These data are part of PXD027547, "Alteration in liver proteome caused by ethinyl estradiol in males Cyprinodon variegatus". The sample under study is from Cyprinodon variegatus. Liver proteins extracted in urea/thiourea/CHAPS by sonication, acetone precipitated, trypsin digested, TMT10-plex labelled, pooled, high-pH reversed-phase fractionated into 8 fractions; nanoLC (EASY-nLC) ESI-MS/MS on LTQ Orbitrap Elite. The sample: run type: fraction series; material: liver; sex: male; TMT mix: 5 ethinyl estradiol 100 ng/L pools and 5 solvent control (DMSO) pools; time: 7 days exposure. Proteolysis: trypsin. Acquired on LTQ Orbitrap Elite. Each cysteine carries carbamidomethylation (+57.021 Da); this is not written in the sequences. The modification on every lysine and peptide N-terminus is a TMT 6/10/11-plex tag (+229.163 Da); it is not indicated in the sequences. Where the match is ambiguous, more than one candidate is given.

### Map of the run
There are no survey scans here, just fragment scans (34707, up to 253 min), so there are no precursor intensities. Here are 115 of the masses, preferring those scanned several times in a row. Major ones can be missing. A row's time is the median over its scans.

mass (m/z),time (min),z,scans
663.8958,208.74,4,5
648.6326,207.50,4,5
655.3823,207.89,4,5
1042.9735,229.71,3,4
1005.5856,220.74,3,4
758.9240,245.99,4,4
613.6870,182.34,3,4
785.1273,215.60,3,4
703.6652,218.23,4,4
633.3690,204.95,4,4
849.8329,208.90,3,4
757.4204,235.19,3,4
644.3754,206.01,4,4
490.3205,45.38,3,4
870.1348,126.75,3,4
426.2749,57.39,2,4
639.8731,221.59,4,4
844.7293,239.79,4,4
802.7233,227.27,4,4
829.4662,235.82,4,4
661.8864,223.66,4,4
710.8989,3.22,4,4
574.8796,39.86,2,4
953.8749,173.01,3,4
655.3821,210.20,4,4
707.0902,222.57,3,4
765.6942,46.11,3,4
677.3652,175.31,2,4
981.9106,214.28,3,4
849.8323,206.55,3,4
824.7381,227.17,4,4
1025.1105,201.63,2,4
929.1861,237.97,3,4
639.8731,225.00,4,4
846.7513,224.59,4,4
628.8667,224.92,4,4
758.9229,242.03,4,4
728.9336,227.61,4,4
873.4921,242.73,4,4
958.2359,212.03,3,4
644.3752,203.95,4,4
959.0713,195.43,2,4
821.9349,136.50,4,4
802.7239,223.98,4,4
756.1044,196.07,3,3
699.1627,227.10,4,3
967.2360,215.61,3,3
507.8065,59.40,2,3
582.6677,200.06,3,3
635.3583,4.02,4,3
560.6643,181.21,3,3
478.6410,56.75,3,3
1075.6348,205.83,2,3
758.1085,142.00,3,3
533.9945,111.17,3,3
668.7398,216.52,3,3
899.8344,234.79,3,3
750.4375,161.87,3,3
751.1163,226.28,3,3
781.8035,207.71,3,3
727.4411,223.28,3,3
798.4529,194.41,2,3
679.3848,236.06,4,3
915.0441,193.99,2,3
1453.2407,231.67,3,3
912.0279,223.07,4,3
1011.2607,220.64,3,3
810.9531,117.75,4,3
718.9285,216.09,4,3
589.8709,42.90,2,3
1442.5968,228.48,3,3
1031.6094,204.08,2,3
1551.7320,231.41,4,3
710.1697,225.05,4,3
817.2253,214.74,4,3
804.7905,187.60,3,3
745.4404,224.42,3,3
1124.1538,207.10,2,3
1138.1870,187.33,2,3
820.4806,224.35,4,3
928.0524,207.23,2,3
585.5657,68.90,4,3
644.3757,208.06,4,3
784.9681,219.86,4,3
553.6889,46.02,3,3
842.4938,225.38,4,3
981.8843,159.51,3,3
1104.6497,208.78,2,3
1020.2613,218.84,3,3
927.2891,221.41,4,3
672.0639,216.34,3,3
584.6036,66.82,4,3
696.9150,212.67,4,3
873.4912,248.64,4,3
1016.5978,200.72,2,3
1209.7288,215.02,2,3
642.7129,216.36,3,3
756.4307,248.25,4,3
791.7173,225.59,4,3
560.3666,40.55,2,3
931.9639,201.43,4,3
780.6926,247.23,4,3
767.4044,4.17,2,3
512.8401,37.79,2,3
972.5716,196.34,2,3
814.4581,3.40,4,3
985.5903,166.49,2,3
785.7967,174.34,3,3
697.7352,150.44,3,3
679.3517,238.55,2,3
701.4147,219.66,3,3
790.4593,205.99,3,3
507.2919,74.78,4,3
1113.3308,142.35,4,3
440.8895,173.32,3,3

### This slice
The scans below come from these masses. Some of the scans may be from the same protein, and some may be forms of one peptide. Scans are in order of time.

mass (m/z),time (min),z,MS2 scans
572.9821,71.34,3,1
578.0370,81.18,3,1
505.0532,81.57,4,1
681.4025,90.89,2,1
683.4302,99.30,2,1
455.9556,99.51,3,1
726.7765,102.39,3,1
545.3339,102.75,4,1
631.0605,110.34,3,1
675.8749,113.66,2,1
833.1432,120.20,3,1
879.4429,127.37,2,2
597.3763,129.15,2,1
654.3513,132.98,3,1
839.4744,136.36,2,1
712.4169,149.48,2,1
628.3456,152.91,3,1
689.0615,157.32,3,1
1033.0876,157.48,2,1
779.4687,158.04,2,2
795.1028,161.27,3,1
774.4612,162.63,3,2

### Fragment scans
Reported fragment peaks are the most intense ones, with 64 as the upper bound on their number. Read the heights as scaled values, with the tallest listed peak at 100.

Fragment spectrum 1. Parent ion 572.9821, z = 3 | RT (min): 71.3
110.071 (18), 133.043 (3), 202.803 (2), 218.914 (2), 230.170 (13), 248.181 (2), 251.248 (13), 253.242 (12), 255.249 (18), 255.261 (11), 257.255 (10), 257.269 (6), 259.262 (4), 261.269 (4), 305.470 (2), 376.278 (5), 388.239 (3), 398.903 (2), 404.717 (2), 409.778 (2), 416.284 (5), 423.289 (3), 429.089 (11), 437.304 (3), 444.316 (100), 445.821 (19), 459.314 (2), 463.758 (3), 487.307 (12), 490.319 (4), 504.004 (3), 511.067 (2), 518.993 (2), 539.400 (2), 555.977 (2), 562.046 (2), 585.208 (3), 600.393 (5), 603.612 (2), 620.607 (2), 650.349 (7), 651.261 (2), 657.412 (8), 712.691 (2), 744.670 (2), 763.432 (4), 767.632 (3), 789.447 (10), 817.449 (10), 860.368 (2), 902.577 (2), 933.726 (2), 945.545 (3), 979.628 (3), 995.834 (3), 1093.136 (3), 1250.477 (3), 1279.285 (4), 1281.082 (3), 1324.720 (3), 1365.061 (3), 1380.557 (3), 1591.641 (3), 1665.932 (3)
Call: GTVIGCHLCNK (99%)
Assigned peaks: 110.071 imm(H), 133.043 imm(C(cam)), 230.170 cleaved tag, 376.278 y1, 388.239 b2, 459.314 a3, 487.307 b3, 490.319 y2, 600.393 b4, 650.349 y3, 657.412 b5, 763.432 y4, 789.447 a6, 817.449 b6

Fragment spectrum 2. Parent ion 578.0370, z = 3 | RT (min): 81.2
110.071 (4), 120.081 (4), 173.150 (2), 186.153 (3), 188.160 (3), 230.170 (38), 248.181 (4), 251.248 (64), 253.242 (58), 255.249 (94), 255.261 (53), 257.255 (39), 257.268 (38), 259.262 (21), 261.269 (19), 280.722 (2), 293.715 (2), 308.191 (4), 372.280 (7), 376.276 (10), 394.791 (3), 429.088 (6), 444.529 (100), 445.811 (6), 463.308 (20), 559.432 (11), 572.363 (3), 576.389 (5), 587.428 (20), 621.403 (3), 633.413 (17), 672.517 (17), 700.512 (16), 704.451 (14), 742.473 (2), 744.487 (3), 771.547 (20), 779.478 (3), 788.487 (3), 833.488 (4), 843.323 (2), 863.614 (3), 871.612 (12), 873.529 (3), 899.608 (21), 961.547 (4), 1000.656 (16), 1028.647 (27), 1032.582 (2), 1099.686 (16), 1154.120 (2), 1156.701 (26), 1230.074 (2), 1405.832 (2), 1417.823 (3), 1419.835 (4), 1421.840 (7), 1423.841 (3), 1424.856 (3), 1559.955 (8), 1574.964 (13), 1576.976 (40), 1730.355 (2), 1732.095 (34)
Call: KLAQEAGLSK (99%)
Assigned peaks: 230.170 cleaved tag, 376.276 y1, 463.308 y2, 559.432 a1, 572.363 p-NH3(3+), 576.389 y3, 587.428 b1, 633.413 y4, 672.517 a2, 700.512 b2, 704.451 y5, 771.547 b3, 833.488 y6, 871.612 a4, 899.608 b4, 961.547 y7, 1000.656 a5, 1028.647 b5, 1032.582 y8, 1099.686 b6, 1156.701 b7, 1732.095 p

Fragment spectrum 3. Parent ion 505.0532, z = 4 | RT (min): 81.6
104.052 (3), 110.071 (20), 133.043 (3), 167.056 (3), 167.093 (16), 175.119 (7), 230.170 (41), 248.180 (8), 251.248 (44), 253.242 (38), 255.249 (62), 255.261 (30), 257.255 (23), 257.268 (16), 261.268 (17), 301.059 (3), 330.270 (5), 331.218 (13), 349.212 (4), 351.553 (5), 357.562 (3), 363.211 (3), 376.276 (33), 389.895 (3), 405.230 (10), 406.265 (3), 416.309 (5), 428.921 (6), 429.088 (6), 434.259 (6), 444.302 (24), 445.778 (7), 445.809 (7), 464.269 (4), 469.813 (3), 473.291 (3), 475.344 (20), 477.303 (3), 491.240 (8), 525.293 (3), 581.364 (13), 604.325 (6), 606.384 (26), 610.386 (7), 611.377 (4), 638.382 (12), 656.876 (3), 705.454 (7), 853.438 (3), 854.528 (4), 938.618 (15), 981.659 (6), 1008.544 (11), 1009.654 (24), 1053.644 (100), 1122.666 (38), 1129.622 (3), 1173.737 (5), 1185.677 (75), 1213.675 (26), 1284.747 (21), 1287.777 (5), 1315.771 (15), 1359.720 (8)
Call: TLHKDCVVMVK (99%)
Assigned peaks: 104.052 imm(M), 110.071 imm(H), 133.043 imm(C(cam)), 230.170 cleaved tag, 331.218 b1, 376.276 y1, 405.230 b6(3+), 416.309 a2, 444.302 b2, 469.813 b4(2+), 475.344 y2, 581.364 b3, 606.384 y3, 656.876 b7(2+), 705.454 y4, 938.618 b4, 1053.644 b5, 1185.677 a6, 1213.675 b6

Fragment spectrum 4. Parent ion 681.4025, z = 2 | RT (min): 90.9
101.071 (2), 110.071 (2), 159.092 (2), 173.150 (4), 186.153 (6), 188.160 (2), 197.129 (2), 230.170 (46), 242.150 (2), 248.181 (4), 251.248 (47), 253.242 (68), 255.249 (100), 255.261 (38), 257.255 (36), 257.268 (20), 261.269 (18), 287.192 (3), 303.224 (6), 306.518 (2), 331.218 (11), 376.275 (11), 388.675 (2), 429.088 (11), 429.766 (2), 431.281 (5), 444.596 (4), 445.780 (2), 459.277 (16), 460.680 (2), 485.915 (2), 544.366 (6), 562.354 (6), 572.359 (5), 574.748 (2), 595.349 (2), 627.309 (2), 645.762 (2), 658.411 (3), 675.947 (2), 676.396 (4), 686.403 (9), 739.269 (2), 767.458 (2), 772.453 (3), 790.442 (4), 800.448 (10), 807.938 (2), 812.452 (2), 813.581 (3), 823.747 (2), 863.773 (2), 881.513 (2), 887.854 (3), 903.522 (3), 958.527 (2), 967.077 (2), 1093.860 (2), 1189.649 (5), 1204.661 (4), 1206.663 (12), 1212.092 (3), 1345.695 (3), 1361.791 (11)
Call: TQLNNWK (99%)
Assigned peaks: 101.071 imm(Q), 159.092 imm(W), 230.170 cleaved tag, 303.224 a1, 331.218 b1, 376.275 y1, 431.281 a2, 459.277 b2, 544.366 a3, 562.354 y2, 572.359 b3, 658.411 a4, 676.396 y3, 686.403 b4, 772.453 a5, 790.442 y4, 800.448 b5, 903.522 y5, 1361.791 p

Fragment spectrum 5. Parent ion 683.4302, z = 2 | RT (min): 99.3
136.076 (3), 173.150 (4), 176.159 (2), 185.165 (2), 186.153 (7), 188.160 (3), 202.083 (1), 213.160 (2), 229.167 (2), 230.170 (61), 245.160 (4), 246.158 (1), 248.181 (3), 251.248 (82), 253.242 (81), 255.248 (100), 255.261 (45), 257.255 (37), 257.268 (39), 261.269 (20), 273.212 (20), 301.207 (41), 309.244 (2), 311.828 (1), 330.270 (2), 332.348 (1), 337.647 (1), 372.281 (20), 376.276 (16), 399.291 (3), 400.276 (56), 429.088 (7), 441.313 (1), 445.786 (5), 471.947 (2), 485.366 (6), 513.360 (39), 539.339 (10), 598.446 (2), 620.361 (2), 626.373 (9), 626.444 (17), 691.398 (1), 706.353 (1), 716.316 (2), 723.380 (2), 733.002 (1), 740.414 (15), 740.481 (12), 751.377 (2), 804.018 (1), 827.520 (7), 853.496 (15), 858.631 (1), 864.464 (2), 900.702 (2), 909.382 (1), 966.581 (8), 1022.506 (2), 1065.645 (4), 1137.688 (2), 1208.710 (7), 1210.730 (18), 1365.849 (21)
Call: AVIINSYK (99%)
Assigned peaks: 136.076 imm(Y), 230.170 cleaved tag, 273.212 a1, 301.207 b1, 372.281 a2, 376.276 y1, 400.276 b2, 485.366 a3, 513.360 b3, 539.339 y2, 598.446 a4, 626.373 y3, 626.444 b4, 740.414 y4, 740.481 b5, 827.520 b6, 853.496 y5, 966.581 y6, 1065.645 y7, 1365.849 p

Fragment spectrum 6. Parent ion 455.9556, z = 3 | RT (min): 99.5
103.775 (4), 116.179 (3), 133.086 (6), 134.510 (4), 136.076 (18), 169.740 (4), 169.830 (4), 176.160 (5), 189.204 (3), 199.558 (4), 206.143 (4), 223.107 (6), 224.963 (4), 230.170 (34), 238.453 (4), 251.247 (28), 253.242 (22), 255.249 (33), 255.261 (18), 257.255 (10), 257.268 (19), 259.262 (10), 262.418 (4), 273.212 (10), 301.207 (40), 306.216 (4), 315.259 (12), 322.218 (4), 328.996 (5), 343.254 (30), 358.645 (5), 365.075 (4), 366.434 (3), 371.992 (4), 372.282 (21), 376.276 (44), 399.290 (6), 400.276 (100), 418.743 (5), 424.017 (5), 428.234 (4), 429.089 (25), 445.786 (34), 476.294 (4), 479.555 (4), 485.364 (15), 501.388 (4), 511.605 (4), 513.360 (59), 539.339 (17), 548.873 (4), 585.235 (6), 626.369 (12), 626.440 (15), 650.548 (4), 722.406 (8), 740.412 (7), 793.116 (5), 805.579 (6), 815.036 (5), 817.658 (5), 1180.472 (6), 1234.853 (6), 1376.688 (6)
The same neutral mass as scan 5, in a different charge state and at about the same time. Shared peaks include that scan's b1, b2, b3, b4, y1, y2, y3 and y4.
Call: AVIINSYK (99%)
Assigned peaks: 136.076 imm(Y), 230.170 cleaved tag, 273.212 a1, 301.207 b1, 372.282 a2, 376.276 y1, 400.276 b2, 418.743 y5-NH3(2+), 485.364 a3, 513.360 b3, 539.339 y2, 626.369 y3, 626.440 b4, 722.406 y4-H2O, 740.412 y4

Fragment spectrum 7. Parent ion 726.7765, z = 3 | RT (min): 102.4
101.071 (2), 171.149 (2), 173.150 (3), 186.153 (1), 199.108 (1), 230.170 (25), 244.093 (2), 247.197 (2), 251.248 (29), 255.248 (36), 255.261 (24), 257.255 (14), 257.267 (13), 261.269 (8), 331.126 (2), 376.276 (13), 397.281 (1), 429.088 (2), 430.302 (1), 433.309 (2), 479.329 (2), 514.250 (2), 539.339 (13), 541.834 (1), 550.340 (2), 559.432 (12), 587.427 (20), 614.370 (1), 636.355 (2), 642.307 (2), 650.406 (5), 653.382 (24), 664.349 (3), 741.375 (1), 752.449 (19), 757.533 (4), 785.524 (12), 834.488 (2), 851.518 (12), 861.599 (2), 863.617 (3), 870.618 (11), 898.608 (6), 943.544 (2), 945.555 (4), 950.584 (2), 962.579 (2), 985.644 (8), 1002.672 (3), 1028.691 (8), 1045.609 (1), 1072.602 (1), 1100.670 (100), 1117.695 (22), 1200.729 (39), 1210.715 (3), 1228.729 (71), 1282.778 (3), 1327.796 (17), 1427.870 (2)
Call: KPTLSDQVVVNYK (99%)
Assigned peaks: 101.071 imm(Q), 199.108 int PT, 230.170 cleaved tag, 244.093 int DQ, 331.126 int SDQ, 376.276 y1, 514.250 int PTLSD, 539.339 y2, 541.834 b6-H2O(2+), 559.432 a1, 587.427 b1, 636.355 y3-NH3, 642.307 int PTLSDQ, 653.382 y3, 752.449 y4, 757.533 a3, 785.524 b3, 834.488 y5-NH3, 851.518 y5, 870.618 a4, 898.608 b4, 950.584 y6, 985.644 b5, 1100.670 b6, 1200.729 a7, 1210.715 b7-H2O, 1228.729 b7, 1327.796 b8

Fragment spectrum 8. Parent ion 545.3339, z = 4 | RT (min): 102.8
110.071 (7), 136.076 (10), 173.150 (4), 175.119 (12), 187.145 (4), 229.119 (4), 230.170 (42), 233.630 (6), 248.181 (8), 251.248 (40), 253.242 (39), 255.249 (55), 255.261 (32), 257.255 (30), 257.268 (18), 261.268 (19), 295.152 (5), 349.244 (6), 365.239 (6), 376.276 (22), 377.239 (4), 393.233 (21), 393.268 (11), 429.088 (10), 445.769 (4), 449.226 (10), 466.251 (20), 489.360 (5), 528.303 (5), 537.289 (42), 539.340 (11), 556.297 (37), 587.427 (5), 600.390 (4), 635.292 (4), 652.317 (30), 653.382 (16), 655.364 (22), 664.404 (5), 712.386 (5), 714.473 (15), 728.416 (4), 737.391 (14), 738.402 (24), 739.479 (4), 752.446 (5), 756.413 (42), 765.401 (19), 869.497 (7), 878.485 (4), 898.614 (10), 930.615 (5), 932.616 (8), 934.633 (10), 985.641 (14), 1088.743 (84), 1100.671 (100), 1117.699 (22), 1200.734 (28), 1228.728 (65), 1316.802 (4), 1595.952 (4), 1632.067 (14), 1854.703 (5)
The same neutral mass as scan 7, at another charge and at about the same time. The peaks in common include that scan's b4, b5, b6, b7, y1, y2, y3 and y4.
Call: KPTLSDQVVVNYK (99%)
Assigned peaks: 136.076 imm(Y), 230.170 cleaved tag, 376.276 y1, 393.268 b3(2+), 539.340 y2, 587.427 b1, 653.382 y3, 664.404 b8(2+), 752.446 y4, 898.614 b4, 985.641 b5, 1100.671 b6, 1200.734 a7, 1228.728 b7

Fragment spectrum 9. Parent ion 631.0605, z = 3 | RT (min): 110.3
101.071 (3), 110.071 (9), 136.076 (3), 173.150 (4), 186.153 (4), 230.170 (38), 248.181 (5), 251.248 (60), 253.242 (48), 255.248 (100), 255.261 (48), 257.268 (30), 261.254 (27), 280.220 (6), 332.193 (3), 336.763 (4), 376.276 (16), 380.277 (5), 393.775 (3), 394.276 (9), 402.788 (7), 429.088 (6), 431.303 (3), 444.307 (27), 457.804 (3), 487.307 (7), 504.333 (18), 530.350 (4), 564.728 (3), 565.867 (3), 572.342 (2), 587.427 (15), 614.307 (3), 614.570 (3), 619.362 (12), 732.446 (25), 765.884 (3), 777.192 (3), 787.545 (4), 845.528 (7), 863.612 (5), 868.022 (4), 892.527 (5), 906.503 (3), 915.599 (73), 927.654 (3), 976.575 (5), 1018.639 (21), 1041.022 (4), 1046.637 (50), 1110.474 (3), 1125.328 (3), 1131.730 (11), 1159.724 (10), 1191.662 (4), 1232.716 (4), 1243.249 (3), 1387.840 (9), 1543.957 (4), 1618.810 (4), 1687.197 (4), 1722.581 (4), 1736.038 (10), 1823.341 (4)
Call: KLSQMILDQK (99%)
Assigned peaks: 101.071 imm(Q), 230.170 cleaved tag, 376.276 y1, 394.276 b3(2+), 487.307 y2-NH3, 504.333 y2, 587.427 b1, 619.362 y3, 732.446 y4, 787.545 b3, 845.528 y5, 915.599 b4, 976.575 y6, 1046.637 b5, 1131.730 a6, 1159.724 b6, 1191.662 y8, 1387.840 b8

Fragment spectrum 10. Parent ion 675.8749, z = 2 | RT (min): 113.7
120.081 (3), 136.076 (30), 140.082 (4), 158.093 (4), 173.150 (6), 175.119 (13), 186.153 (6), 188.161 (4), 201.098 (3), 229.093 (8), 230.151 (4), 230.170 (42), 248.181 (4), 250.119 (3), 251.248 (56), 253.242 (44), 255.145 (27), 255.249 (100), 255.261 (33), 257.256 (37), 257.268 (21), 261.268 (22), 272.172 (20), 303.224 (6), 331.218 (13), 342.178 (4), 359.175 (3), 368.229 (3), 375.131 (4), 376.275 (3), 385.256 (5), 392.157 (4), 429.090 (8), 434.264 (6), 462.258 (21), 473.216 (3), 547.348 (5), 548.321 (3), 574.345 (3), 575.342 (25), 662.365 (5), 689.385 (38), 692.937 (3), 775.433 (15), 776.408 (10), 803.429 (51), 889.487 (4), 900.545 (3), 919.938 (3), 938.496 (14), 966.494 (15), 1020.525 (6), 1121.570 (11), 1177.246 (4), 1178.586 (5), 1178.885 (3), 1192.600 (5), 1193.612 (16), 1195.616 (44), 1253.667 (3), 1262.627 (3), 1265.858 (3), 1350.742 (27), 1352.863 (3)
Call: TMLNNYLPR (99%)
Assigned peaks: 136.076 imm(Y), 158.093 y1-NH3, 175.119 y1, 230.170 cleaved tag, 255.145 y2-NH3, 272.172 y2, 303.224 a1, 331.218 b1, 342.178 int LNN, 359.175 int MLN, 368.229 y3-NH3, 385.256 y3, 392.157 int NNY, 434.264 a2, 462.258 b2, 473.216 int MLNN, 547.348 a3, 548.321 y4, 575.342 b3, 662.365 y5, 689.385 b4, 775.433 a5, 776.408 y6, 803.429 b5, 889.487 y7, 938.496 a6, 966.494 b6, 1020.525 y8, 1350.742 p

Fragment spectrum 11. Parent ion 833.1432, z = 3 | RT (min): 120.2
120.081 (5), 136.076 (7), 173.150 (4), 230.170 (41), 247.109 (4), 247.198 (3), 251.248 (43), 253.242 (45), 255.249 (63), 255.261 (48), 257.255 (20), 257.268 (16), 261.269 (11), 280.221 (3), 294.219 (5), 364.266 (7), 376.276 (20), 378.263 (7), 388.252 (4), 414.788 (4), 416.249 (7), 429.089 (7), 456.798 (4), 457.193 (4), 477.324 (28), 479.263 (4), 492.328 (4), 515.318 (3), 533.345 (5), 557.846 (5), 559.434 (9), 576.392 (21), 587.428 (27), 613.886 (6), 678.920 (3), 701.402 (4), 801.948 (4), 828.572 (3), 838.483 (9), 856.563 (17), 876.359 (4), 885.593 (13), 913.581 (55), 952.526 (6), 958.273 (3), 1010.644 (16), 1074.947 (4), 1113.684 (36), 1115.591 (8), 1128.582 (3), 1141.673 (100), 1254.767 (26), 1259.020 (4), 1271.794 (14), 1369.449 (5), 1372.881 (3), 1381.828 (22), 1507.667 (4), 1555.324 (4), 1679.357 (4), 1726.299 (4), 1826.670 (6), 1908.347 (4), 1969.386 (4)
Call: KPATGPMLQYNFDVTK (99%)
Assigned peaks: 120.081 imm(F), 136.076 imm(Y), 230.170 cleaved tag, 294.219 b1(2+), 376.276 y1, 378.263 b3(2+), 477.324 y2, 559.434 a1, 576.392 y3, 587.428 b1, 828.572 a4, 838.483 y5, 856.563 b4, 885.593 a5, 913.581 b5, 952.526 y6, 1010.644 b6, 1113.684 a7, 1115.591 y7, 1141.673 b7, 1254.767 b8

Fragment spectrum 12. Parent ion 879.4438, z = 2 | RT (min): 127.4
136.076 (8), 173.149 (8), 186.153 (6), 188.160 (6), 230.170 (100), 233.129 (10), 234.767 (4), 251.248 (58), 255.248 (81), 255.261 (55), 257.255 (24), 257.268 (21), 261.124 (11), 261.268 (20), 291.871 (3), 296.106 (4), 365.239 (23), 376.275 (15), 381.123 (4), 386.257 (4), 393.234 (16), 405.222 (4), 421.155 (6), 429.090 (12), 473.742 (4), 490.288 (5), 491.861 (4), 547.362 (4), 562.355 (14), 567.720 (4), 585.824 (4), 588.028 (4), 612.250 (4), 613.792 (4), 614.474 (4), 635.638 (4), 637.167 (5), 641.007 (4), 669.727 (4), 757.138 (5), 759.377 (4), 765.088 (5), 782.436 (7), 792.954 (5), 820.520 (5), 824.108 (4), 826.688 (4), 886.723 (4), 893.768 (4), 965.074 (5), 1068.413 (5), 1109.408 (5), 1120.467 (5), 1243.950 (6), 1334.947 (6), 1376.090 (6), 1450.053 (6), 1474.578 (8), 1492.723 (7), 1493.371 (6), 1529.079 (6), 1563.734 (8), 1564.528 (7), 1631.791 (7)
Call: YPYCYGYWK (70%)
Assigned peaks: 136.076 imm(Y), 230.170 cleaved tag, 365.239 a1, 376.275 y1, 393.234 b1, 490.288 b2, 562.355 y2, 782.436 y4

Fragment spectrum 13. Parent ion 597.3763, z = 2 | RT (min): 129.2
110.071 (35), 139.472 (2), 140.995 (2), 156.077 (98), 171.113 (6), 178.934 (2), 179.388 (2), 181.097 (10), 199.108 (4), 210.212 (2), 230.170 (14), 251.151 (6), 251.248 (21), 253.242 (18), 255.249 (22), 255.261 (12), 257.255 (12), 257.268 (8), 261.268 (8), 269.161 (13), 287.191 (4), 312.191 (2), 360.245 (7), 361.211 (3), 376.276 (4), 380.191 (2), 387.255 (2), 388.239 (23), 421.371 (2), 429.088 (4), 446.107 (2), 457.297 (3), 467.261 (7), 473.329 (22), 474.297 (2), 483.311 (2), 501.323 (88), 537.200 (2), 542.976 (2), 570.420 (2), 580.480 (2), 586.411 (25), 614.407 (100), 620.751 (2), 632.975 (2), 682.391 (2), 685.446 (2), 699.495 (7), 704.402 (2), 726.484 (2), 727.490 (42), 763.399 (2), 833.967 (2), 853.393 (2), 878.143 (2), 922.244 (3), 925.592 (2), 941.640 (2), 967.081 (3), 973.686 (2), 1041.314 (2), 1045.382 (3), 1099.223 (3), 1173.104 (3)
Call: GTLIIPTLH (99%)
Assigned peaks: 110.071 imm(H), 156.077 y1, 171.113 int PT-CO, 181.097 int PT-H2O, 199.108 int PT, 230.170 cleaved tag, 251.151 y2-H2O, 269.161 y2, 287.191 b1, 312.191 int IPT, 360.245 a2, 388.239 b2, 467.261 y4, 473.329 a3, 483.311 b3-H2O, 501.323 b3, 586.411 a4, 614.407 b4, 699.495 a5, 727.490 b5, 925.592 b7

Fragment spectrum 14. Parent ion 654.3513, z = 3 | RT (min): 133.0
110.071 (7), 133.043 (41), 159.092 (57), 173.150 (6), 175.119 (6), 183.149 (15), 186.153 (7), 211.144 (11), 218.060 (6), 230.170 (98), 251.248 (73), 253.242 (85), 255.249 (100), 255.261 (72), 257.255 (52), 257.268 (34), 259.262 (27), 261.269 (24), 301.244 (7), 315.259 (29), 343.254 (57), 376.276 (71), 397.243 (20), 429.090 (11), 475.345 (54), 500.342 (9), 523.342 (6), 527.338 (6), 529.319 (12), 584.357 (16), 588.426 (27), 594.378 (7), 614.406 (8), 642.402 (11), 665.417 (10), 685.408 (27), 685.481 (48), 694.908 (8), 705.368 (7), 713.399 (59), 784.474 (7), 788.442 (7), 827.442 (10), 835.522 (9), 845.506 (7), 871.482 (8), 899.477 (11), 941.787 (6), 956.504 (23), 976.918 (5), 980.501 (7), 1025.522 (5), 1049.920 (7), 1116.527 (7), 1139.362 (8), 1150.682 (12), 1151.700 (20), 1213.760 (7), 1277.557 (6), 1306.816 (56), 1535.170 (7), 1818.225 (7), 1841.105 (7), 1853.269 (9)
Call: LPSGEWGCCPLVK (99%)
Assigned peaks: 133.043 imm(C(cam)), 159.092 imm(W), 230.170 cleaved tag, 315.259 a1, 343.254 b1, 376.276 y1, 475.345 y2, 527.338 b3, 584.357 b4, 588.426 y3, 685.408 a5, 685.481 y4, 713.399 b5, 845.506 y5, 871.482 a6, 899.477 b6, 956.504 b7, 1116.527 b8

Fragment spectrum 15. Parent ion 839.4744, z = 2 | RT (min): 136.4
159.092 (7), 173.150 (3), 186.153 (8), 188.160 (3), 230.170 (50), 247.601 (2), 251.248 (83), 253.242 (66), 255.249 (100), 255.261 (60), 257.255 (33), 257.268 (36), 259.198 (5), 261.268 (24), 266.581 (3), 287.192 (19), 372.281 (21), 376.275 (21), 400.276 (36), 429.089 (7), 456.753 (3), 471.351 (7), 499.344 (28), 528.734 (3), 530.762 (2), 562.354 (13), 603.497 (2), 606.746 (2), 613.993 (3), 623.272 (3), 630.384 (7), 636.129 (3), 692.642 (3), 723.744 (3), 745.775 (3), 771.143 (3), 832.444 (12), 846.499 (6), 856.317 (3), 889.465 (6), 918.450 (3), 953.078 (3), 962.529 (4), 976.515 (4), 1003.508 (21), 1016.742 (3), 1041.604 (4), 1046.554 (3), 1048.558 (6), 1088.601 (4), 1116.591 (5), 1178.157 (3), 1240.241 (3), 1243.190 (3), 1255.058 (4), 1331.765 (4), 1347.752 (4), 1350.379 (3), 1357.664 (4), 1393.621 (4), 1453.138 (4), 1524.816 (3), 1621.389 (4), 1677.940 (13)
Call: GLVMSN(deam)GNLWK (95%)
Assigned peaks: 159.092 imm(W), 230.170 cleaved tag, 259.198 a1, 287.192 b1, 372.281 a2, 376.275 y1, 400.276 b2, 471.351 a3, 499.344 b3, 562.354 y2, 630.384 b4, 832.444 b6, 846.499 y5, 889.465 b7, 1003.508 b8, 1048.558 y7, 1088.601 a9, 1116.591 b9, 1677.940 p

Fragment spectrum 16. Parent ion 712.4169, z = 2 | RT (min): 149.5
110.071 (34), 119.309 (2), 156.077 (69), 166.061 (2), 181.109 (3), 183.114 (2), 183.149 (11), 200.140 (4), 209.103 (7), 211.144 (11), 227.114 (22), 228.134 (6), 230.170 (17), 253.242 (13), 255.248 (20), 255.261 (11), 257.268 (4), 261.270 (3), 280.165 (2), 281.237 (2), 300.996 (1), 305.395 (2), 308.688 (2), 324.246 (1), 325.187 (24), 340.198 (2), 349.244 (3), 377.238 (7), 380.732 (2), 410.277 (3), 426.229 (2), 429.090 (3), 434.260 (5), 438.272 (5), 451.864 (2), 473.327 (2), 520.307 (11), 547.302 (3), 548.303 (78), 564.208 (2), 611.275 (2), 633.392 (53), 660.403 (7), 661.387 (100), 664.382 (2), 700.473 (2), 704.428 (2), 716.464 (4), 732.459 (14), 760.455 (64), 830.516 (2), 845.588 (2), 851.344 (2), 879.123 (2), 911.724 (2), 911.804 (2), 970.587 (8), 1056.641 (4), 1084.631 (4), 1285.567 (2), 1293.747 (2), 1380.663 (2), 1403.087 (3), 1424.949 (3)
Call: FGNIVPLNLAH (99%)
Assigned peaks: 110.071 imm(H), 156.077 y1, 183.149 int PL-CO, 200.140 int NI-CO, 209.103 y2-H2O, 211.144 int PL, 227.114 y2, 228.134 int NI, 230.170 cleaved tag, 325.187 int PLN, 340.198 y3, 349.244 a1, 377.238 b1, 434.260 b2, 438.272 int PLNL, 520.307 a3, 548.303 b3, 633.392 a4, 661.387 b4, 664.382 y6, 732.459 a5, 760.455 b5, 970.587 b7, 1056.641 a8, 1084.631 b8

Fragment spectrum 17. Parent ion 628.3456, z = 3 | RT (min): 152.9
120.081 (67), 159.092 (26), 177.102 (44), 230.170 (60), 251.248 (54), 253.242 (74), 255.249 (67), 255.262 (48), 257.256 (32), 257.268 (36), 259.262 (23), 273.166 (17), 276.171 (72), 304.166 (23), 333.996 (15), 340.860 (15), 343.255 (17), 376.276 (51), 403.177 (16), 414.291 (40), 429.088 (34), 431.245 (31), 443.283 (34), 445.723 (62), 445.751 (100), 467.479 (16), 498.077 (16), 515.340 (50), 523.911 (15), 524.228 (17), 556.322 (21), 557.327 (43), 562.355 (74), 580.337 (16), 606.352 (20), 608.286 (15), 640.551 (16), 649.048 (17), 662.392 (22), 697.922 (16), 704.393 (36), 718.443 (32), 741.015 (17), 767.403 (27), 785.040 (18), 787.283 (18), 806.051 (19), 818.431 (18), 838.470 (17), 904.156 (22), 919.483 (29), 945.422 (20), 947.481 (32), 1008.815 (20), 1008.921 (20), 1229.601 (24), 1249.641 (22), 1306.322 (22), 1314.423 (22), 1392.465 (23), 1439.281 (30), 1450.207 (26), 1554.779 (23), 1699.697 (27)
Call: GGVNFNEFAGVWK (99%)
Assigned peaks: 120.081 imm(F), 159.092 imm(W), 230.170 cleaved tag, 273.166 y2-NH3(2+), 376.276 y1, 443.283 b3, 557.327 b4, 562.355 y2, 704.393 b5, 718.443 y4, 818.431 b6, 919.483 a7, 947.481 b7

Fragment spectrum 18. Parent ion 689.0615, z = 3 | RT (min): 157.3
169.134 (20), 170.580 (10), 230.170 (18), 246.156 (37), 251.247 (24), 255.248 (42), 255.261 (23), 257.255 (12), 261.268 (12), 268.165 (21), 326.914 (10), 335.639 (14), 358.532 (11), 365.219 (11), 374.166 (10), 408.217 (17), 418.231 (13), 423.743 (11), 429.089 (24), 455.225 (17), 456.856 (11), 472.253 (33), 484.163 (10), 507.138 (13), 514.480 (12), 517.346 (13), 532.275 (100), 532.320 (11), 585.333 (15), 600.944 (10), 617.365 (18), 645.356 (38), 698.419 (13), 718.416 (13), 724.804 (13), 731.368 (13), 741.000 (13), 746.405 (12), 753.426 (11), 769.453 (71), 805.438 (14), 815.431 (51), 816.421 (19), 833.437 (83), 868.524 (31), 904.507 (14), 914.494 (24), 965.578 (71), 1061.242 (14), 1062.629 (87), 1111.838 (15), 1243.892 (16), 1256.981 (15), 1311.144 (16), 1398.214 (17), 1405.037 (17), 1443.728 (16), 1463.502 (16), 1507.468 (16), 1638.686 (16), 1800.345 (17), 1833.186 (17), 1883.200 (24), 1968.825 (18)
Call: MGNLTSVAPPVALLPEAR (99%)
Assigned peaks: 230.170 cleaved tag, 246.156 y2, 268.165 int VAP, 365.219 int VAPP, 418.231 b2, 455.225 y4-NH3, 472.253 y4, 532.275 b3, 585.333 y5, 617.365 a4, 645.356 b4, 698.419 y6, 718.416 a5, 746.405 b5, 769.453 y7, 805.438 a6, 815.431 b6-H2O, 833.437 b6, 868.524 y8, 914.494 b7-H2O, 965.578 y9, 1062.629 y10

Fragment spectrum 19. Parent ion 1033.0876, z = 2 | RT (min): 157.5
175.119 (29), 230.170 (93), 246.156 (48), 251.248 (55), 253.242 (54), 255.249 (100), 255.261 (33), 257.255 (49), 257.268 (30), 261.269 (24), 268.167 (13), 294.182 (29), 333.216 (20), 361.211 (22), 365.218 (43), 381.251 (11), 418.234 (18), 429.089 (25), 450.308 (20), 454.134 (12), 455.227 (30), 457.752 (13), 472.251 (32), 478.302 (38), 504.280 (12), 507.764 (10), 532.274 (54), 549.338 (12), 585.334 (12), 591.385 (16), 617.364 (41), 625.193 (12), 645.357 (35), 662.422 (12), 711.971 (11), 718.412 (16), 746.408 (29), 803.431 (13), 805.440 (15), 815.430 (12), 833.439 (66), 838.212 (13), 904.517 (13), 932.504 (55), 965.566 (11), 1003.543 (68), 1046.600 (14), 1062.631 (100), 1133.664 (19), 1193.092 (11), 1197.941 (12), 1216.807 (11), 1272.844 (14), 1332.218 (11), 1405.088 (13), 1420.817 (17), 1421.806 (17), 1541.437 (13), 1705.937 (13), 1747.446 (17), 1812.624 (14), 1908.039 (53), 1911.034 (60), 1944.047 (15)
The same neutral mass as scan 18, at another charge and at about the same time. The peaks in common include scan 18's b3, b4, b5, b6, y2, y4, y5 and y10.
Call: MGNLTSVAPPVALLPEAR (99%)
Assigned peaks: 175.119 y1, 230.170 cleaved tag, 246.156 y2, 268.167 int VAP, 294.182 int PPV, 333.216 a1, 361.211 b1, 365.218 int VAPP, 381.251 int PVAL, 418.234 b2, 455.227 y4-NH3, 472.251 y4, 478.302 int PPVAL, 504.280 a3, 532.274 b3, 585.334 y5, 591.385 int PPVALL, 617.364 a4, 645.357 b4, 718.412 a5, 746.408 b5, 805.440 a6, 815.430 b6-H2O, 833.439 b6, 904.517 a7, 932.504 b7, 1003.543 b8, 1062.631 y10, 1133.664 y11, 1420.817 y14

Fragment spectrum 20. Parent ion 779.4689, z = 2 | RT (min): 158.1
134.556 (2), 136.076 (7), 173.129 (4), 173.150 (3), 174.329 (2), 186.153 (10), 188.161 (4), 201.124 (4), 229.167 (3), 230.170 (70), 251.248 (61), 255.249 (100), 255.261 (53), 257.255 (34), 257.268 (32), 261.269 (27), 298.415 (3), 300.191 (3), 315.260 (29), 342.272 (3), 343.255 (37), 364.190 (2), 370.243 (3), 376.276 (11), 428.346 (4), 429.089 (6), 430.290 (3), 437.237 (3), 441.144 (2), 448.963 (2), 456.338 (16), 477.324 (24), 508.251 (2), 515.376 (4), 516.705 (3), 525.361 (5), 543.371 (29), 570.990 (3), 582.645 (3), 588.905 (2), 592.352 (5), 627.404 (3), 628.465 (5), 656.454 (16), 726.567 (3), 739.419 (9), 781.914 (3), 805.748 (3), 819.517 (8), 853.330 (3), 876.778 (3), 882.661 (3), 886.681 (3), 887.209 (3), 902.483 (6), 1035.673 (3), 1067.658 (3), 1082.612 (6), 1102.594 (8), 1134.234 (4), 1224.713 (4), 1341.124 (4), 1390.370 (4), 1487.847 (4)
Call: LISLYFDTK (99%)
Assigned peaks: 136.076 imm(Y), 230.170 cleaved tag, 315.260 a1, 343.255 b1, 364.190 int SLY, 376.276 y1, 428.346 a2, 456.338 b2, 477.324 y2, 515.376 a3, 525.361 b3-H2O, 543.371 b3, 592.352 y3, 628.465 a4, 656.454 b4, 739.419 y4, 819.517 b5, 902.483 y5, 1102.594 y7

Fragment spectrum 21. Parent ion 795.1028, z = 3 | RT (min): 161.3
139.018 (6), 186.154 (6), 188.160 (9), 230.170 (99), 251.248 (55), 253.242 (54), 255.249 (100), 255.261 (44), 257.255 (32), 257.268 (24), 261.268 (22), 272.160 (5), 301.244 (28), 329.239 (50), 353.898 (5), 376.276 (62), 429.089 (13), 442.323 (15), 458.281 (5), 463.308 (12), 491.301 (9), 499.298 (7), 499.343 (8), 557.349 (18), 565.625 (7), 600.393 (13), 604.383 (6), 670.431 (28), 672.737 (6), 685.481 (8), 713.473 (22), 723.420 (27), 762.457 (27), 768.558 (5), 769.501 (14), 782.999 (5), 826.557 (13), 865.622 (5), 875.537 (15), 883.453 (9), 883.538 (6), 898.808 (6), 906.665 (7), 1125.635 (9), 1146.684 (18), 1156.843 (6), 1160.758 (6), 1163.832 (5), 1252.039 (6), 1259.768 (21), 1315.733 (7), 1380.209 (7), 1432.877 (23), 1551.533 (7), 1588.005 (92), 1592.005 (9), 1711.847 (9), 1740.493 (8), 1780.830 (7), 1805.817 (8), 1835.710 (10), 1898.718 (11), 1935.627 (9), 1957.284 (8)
Call: IDVLVNNAGVFQCPYSK at M+1 (99%)
Assigned peaks: 230.170 cleaved tag, 376.276 y1, 458.281 b2, 463.308 y2, 557.349 b3, 670.431 b4, 723.420 y4, 769.501 b5, 883.453 y5, 883.538 b6, 1125.635 b9

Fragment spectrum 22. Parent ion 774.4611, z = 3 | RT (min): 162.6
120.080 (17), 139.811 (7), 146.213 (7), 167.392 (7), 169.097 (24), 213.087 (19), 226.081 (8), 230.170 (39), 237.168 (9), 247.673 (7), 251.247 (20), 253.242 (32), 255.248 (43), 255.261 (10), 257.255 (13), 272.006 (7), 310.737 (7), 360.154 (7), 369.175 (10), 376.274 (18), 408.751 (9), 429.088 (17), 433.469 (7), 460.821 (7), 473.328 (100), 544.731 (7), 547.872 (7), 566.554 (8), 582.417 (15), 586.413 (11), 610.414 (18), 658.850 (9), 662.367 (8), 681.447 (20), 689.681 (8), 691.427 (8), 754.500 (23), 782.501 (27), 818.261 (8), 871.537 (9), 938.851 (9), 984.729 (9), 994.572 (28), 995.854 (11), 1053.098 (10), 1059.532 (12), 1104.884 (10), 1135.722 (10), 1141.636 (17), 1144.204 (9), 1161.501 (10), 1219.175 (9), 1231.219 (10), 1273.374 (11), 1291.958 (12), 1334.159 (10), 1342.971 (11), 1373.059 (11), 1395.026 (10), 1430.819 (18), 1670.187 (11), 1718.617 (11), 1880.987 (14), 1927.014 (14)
Call: IGPIATPDFIQNAPALPK (99%)
Assigned peaks: 120.080 imm(F), 230.170 cleaved tag, 237.168 y2(2+), 360.154 int PDF, 376.274 y1, 473.328 y2, 582.417 a4, 586.413 y3, 610.414 b4, 681.447 b5, 754.500 y5, 782.501 b6, 994.572 b8, 1141.636 b9

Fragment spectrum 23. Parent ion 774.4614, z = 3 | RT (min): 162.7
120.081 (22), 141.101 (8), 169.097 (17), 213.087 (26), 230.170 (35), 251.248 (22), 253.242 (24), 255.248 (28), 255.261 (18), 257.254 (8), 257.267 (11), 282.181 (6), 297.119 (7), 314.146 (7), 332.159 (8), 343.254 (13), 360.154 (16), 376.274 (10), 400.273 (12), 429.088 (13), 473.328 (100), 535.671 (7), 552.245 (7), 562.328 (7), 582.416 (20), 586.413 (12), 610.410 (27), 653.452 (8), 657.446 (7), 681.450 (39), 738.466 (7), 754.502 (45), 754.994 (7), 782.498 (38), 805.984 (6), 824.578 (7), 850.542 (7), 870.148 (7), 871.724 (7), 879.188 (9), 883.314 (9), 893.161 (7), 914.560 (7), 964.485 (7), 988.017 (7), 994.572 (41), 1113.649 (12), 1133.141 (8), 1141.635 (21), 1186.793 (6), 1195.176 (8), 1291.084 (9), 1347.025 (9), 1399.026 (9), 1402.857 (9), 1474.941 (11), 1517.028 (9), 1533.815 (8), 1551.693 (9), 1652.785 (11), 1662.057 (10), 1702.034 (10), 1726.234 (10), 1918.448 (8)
The same precursor as scan 22 and at about the same time. The peaks in common include that scan's b5, b6, b8, b9, y1, y2, y3 and y5.
Call: IGPIATPDFIQNAPALPK (99%)
Assigned peaks: 120.081 imm(F), 141.101 int AP-CO, 169.097 int AP, 213.087 int PD, 230.170 cleaved tag, 282.181 int PIA, 314.146 int QNA, 343.254 b1, 360.154 int PDF, 376.274 y1, 400.273 b2, 473.328 y2, 582.416 a4, 586.413 y3, 610.410 b4, 653.452 a5, 657.446 y4, 681.450 b5, 754.502 y5, 782.498 b6, 994.572 b8, 1113.649 a9, 1141.635 b9

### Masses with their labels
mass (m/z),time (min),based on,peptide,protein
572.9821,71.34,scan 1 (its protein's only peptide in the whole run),GTVIGCHLCNK,Tc1-like transposase DDE domain-containing protein (A0A3Q2FLT4) (rests on one peptide)
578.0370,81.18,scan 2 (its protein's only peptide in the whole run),KLAQEAGLSK,Histidine triad nucleotide binding protein 1 (A0A3Q2GJD5) (rests on one peptide)
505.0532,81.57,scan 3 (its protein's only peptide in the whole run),TLHKDCVVMVK,ADP-sugar pyrophosphatase (A0A3Q2C9U0) (rests on one peptide)
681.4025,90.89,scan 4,TQLNNWK,Pre-mRNA-processing factor 39 (A0A3Q2D3N2)
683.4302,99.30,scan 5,AVIINSYK,Cytochrome P450 2J2-like (A0A3Q2CA23)
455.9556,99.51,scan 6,AVIINSYK,Cytochrome P450 2J2-like (A0A3Q2CA23)
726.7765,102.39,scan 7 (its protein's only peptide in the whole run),KPTLSDQVVVNYK,Si:ch211-175m2.5 (A0A3Q2DFW1) (rests on one peptide)
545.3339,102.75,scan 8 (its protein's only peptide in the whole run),KPTLSDQVVVNYK,Si:ch211-175m2.5 (A0A3Q2DFW1) (rests on one peptide)
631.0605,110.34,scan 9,KLSQMILDQK,"Proteasome 26S subunit, non-ATPase 11b (A0A3Q2DVL8)"
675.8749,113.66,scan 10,TMLNNYLPR,2-hydroxyacyl-CoA lyase 1 (A0A3Q2E3F3)
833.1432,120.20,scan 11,KPATGPMLQYNFDVTK,Acetyl-coenzyme A synthetase (A0A3Q2CCA5)
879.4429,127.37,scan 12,YPYCYGYWK (uncertain),"Pre-mRNA-processing factor 39 (A0A3Q2D3N2), if the peptide is right"
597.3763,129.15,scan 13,GTLIIPTLH,Cytochrome P450 2J2-like (A0A3Q2CA23)
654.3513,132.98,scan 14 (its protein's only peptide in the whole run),LPSGEWGCCPLVK,Granulin b (A0A3Q2DTQ9) (rests on one peptide)
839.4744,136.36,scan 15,GLVMSN(deam)GNLWK,Cytochrome P450 2J2-like (A0A3Q2CA23)
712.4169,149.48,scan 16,FGNIVPLNLAH,Cytochrome P450 2J2-like (A0A3Q2CA23)
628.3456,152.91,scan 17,GGVNFNEFAGVWK,Programmed cell death protein 6 (A0A3Q2DPI4)
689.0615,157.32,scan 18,MGNLTSVAPPVALLPEAR,2-hydroxyacyl-CoA lyase 1 (A0A3Q2E3F3)
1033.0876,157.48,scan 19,MGNLTSVAPPVALLPEAR,2-hydroxyacyl-CoA lyase 1 (A0A3Q2E3F3)
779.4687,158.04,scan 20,LISLYFDTK,"Proteasome 26S subunit, non-ATPase 11b (A0A3Q2DVL8)"
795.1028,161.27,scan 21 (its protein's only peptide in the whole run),IDVLVNNAGVFQCPYSK at M+1,Retinol dehydrogenase 14b (A0A3Q2DQP2) (rests on one peptide)
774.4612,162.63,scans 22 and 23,IGPIATPDFIQNAPALPK,Acetyl-coenzyme A synthetase (A0A3Q2CCA5)

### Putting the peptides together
- Scans 5, 6, 13, 15 and 16: 4 peptides of Cytochrome P450 2J2-like (A0A3Q2CA23). These scans cover residues 85-92, 122-132, 368-378 and 394-402 of its 498 residues.
- Scans 9 and 20: 2 peptides of Proteasome 26S subunit, non-ATPase 11b (A0A3Q2DVL8). These scans cover residues 133-141 and 364-373 of its 422 residues.
- Scans 10, 18 and 19: 2 peptides of 2-hydroxyacyl-CoA lyase 1 (A0A3Q2E3F3). These scans cover residues 410-418 and 503-520 of its 581 residues.
- Scans 11, 22 and 23: 2 peptides of Acetyl-coenzyme A synthetase (A0A3Q2CCA5). These scans cover residues 55-70 and 611-628 of its 673 residues.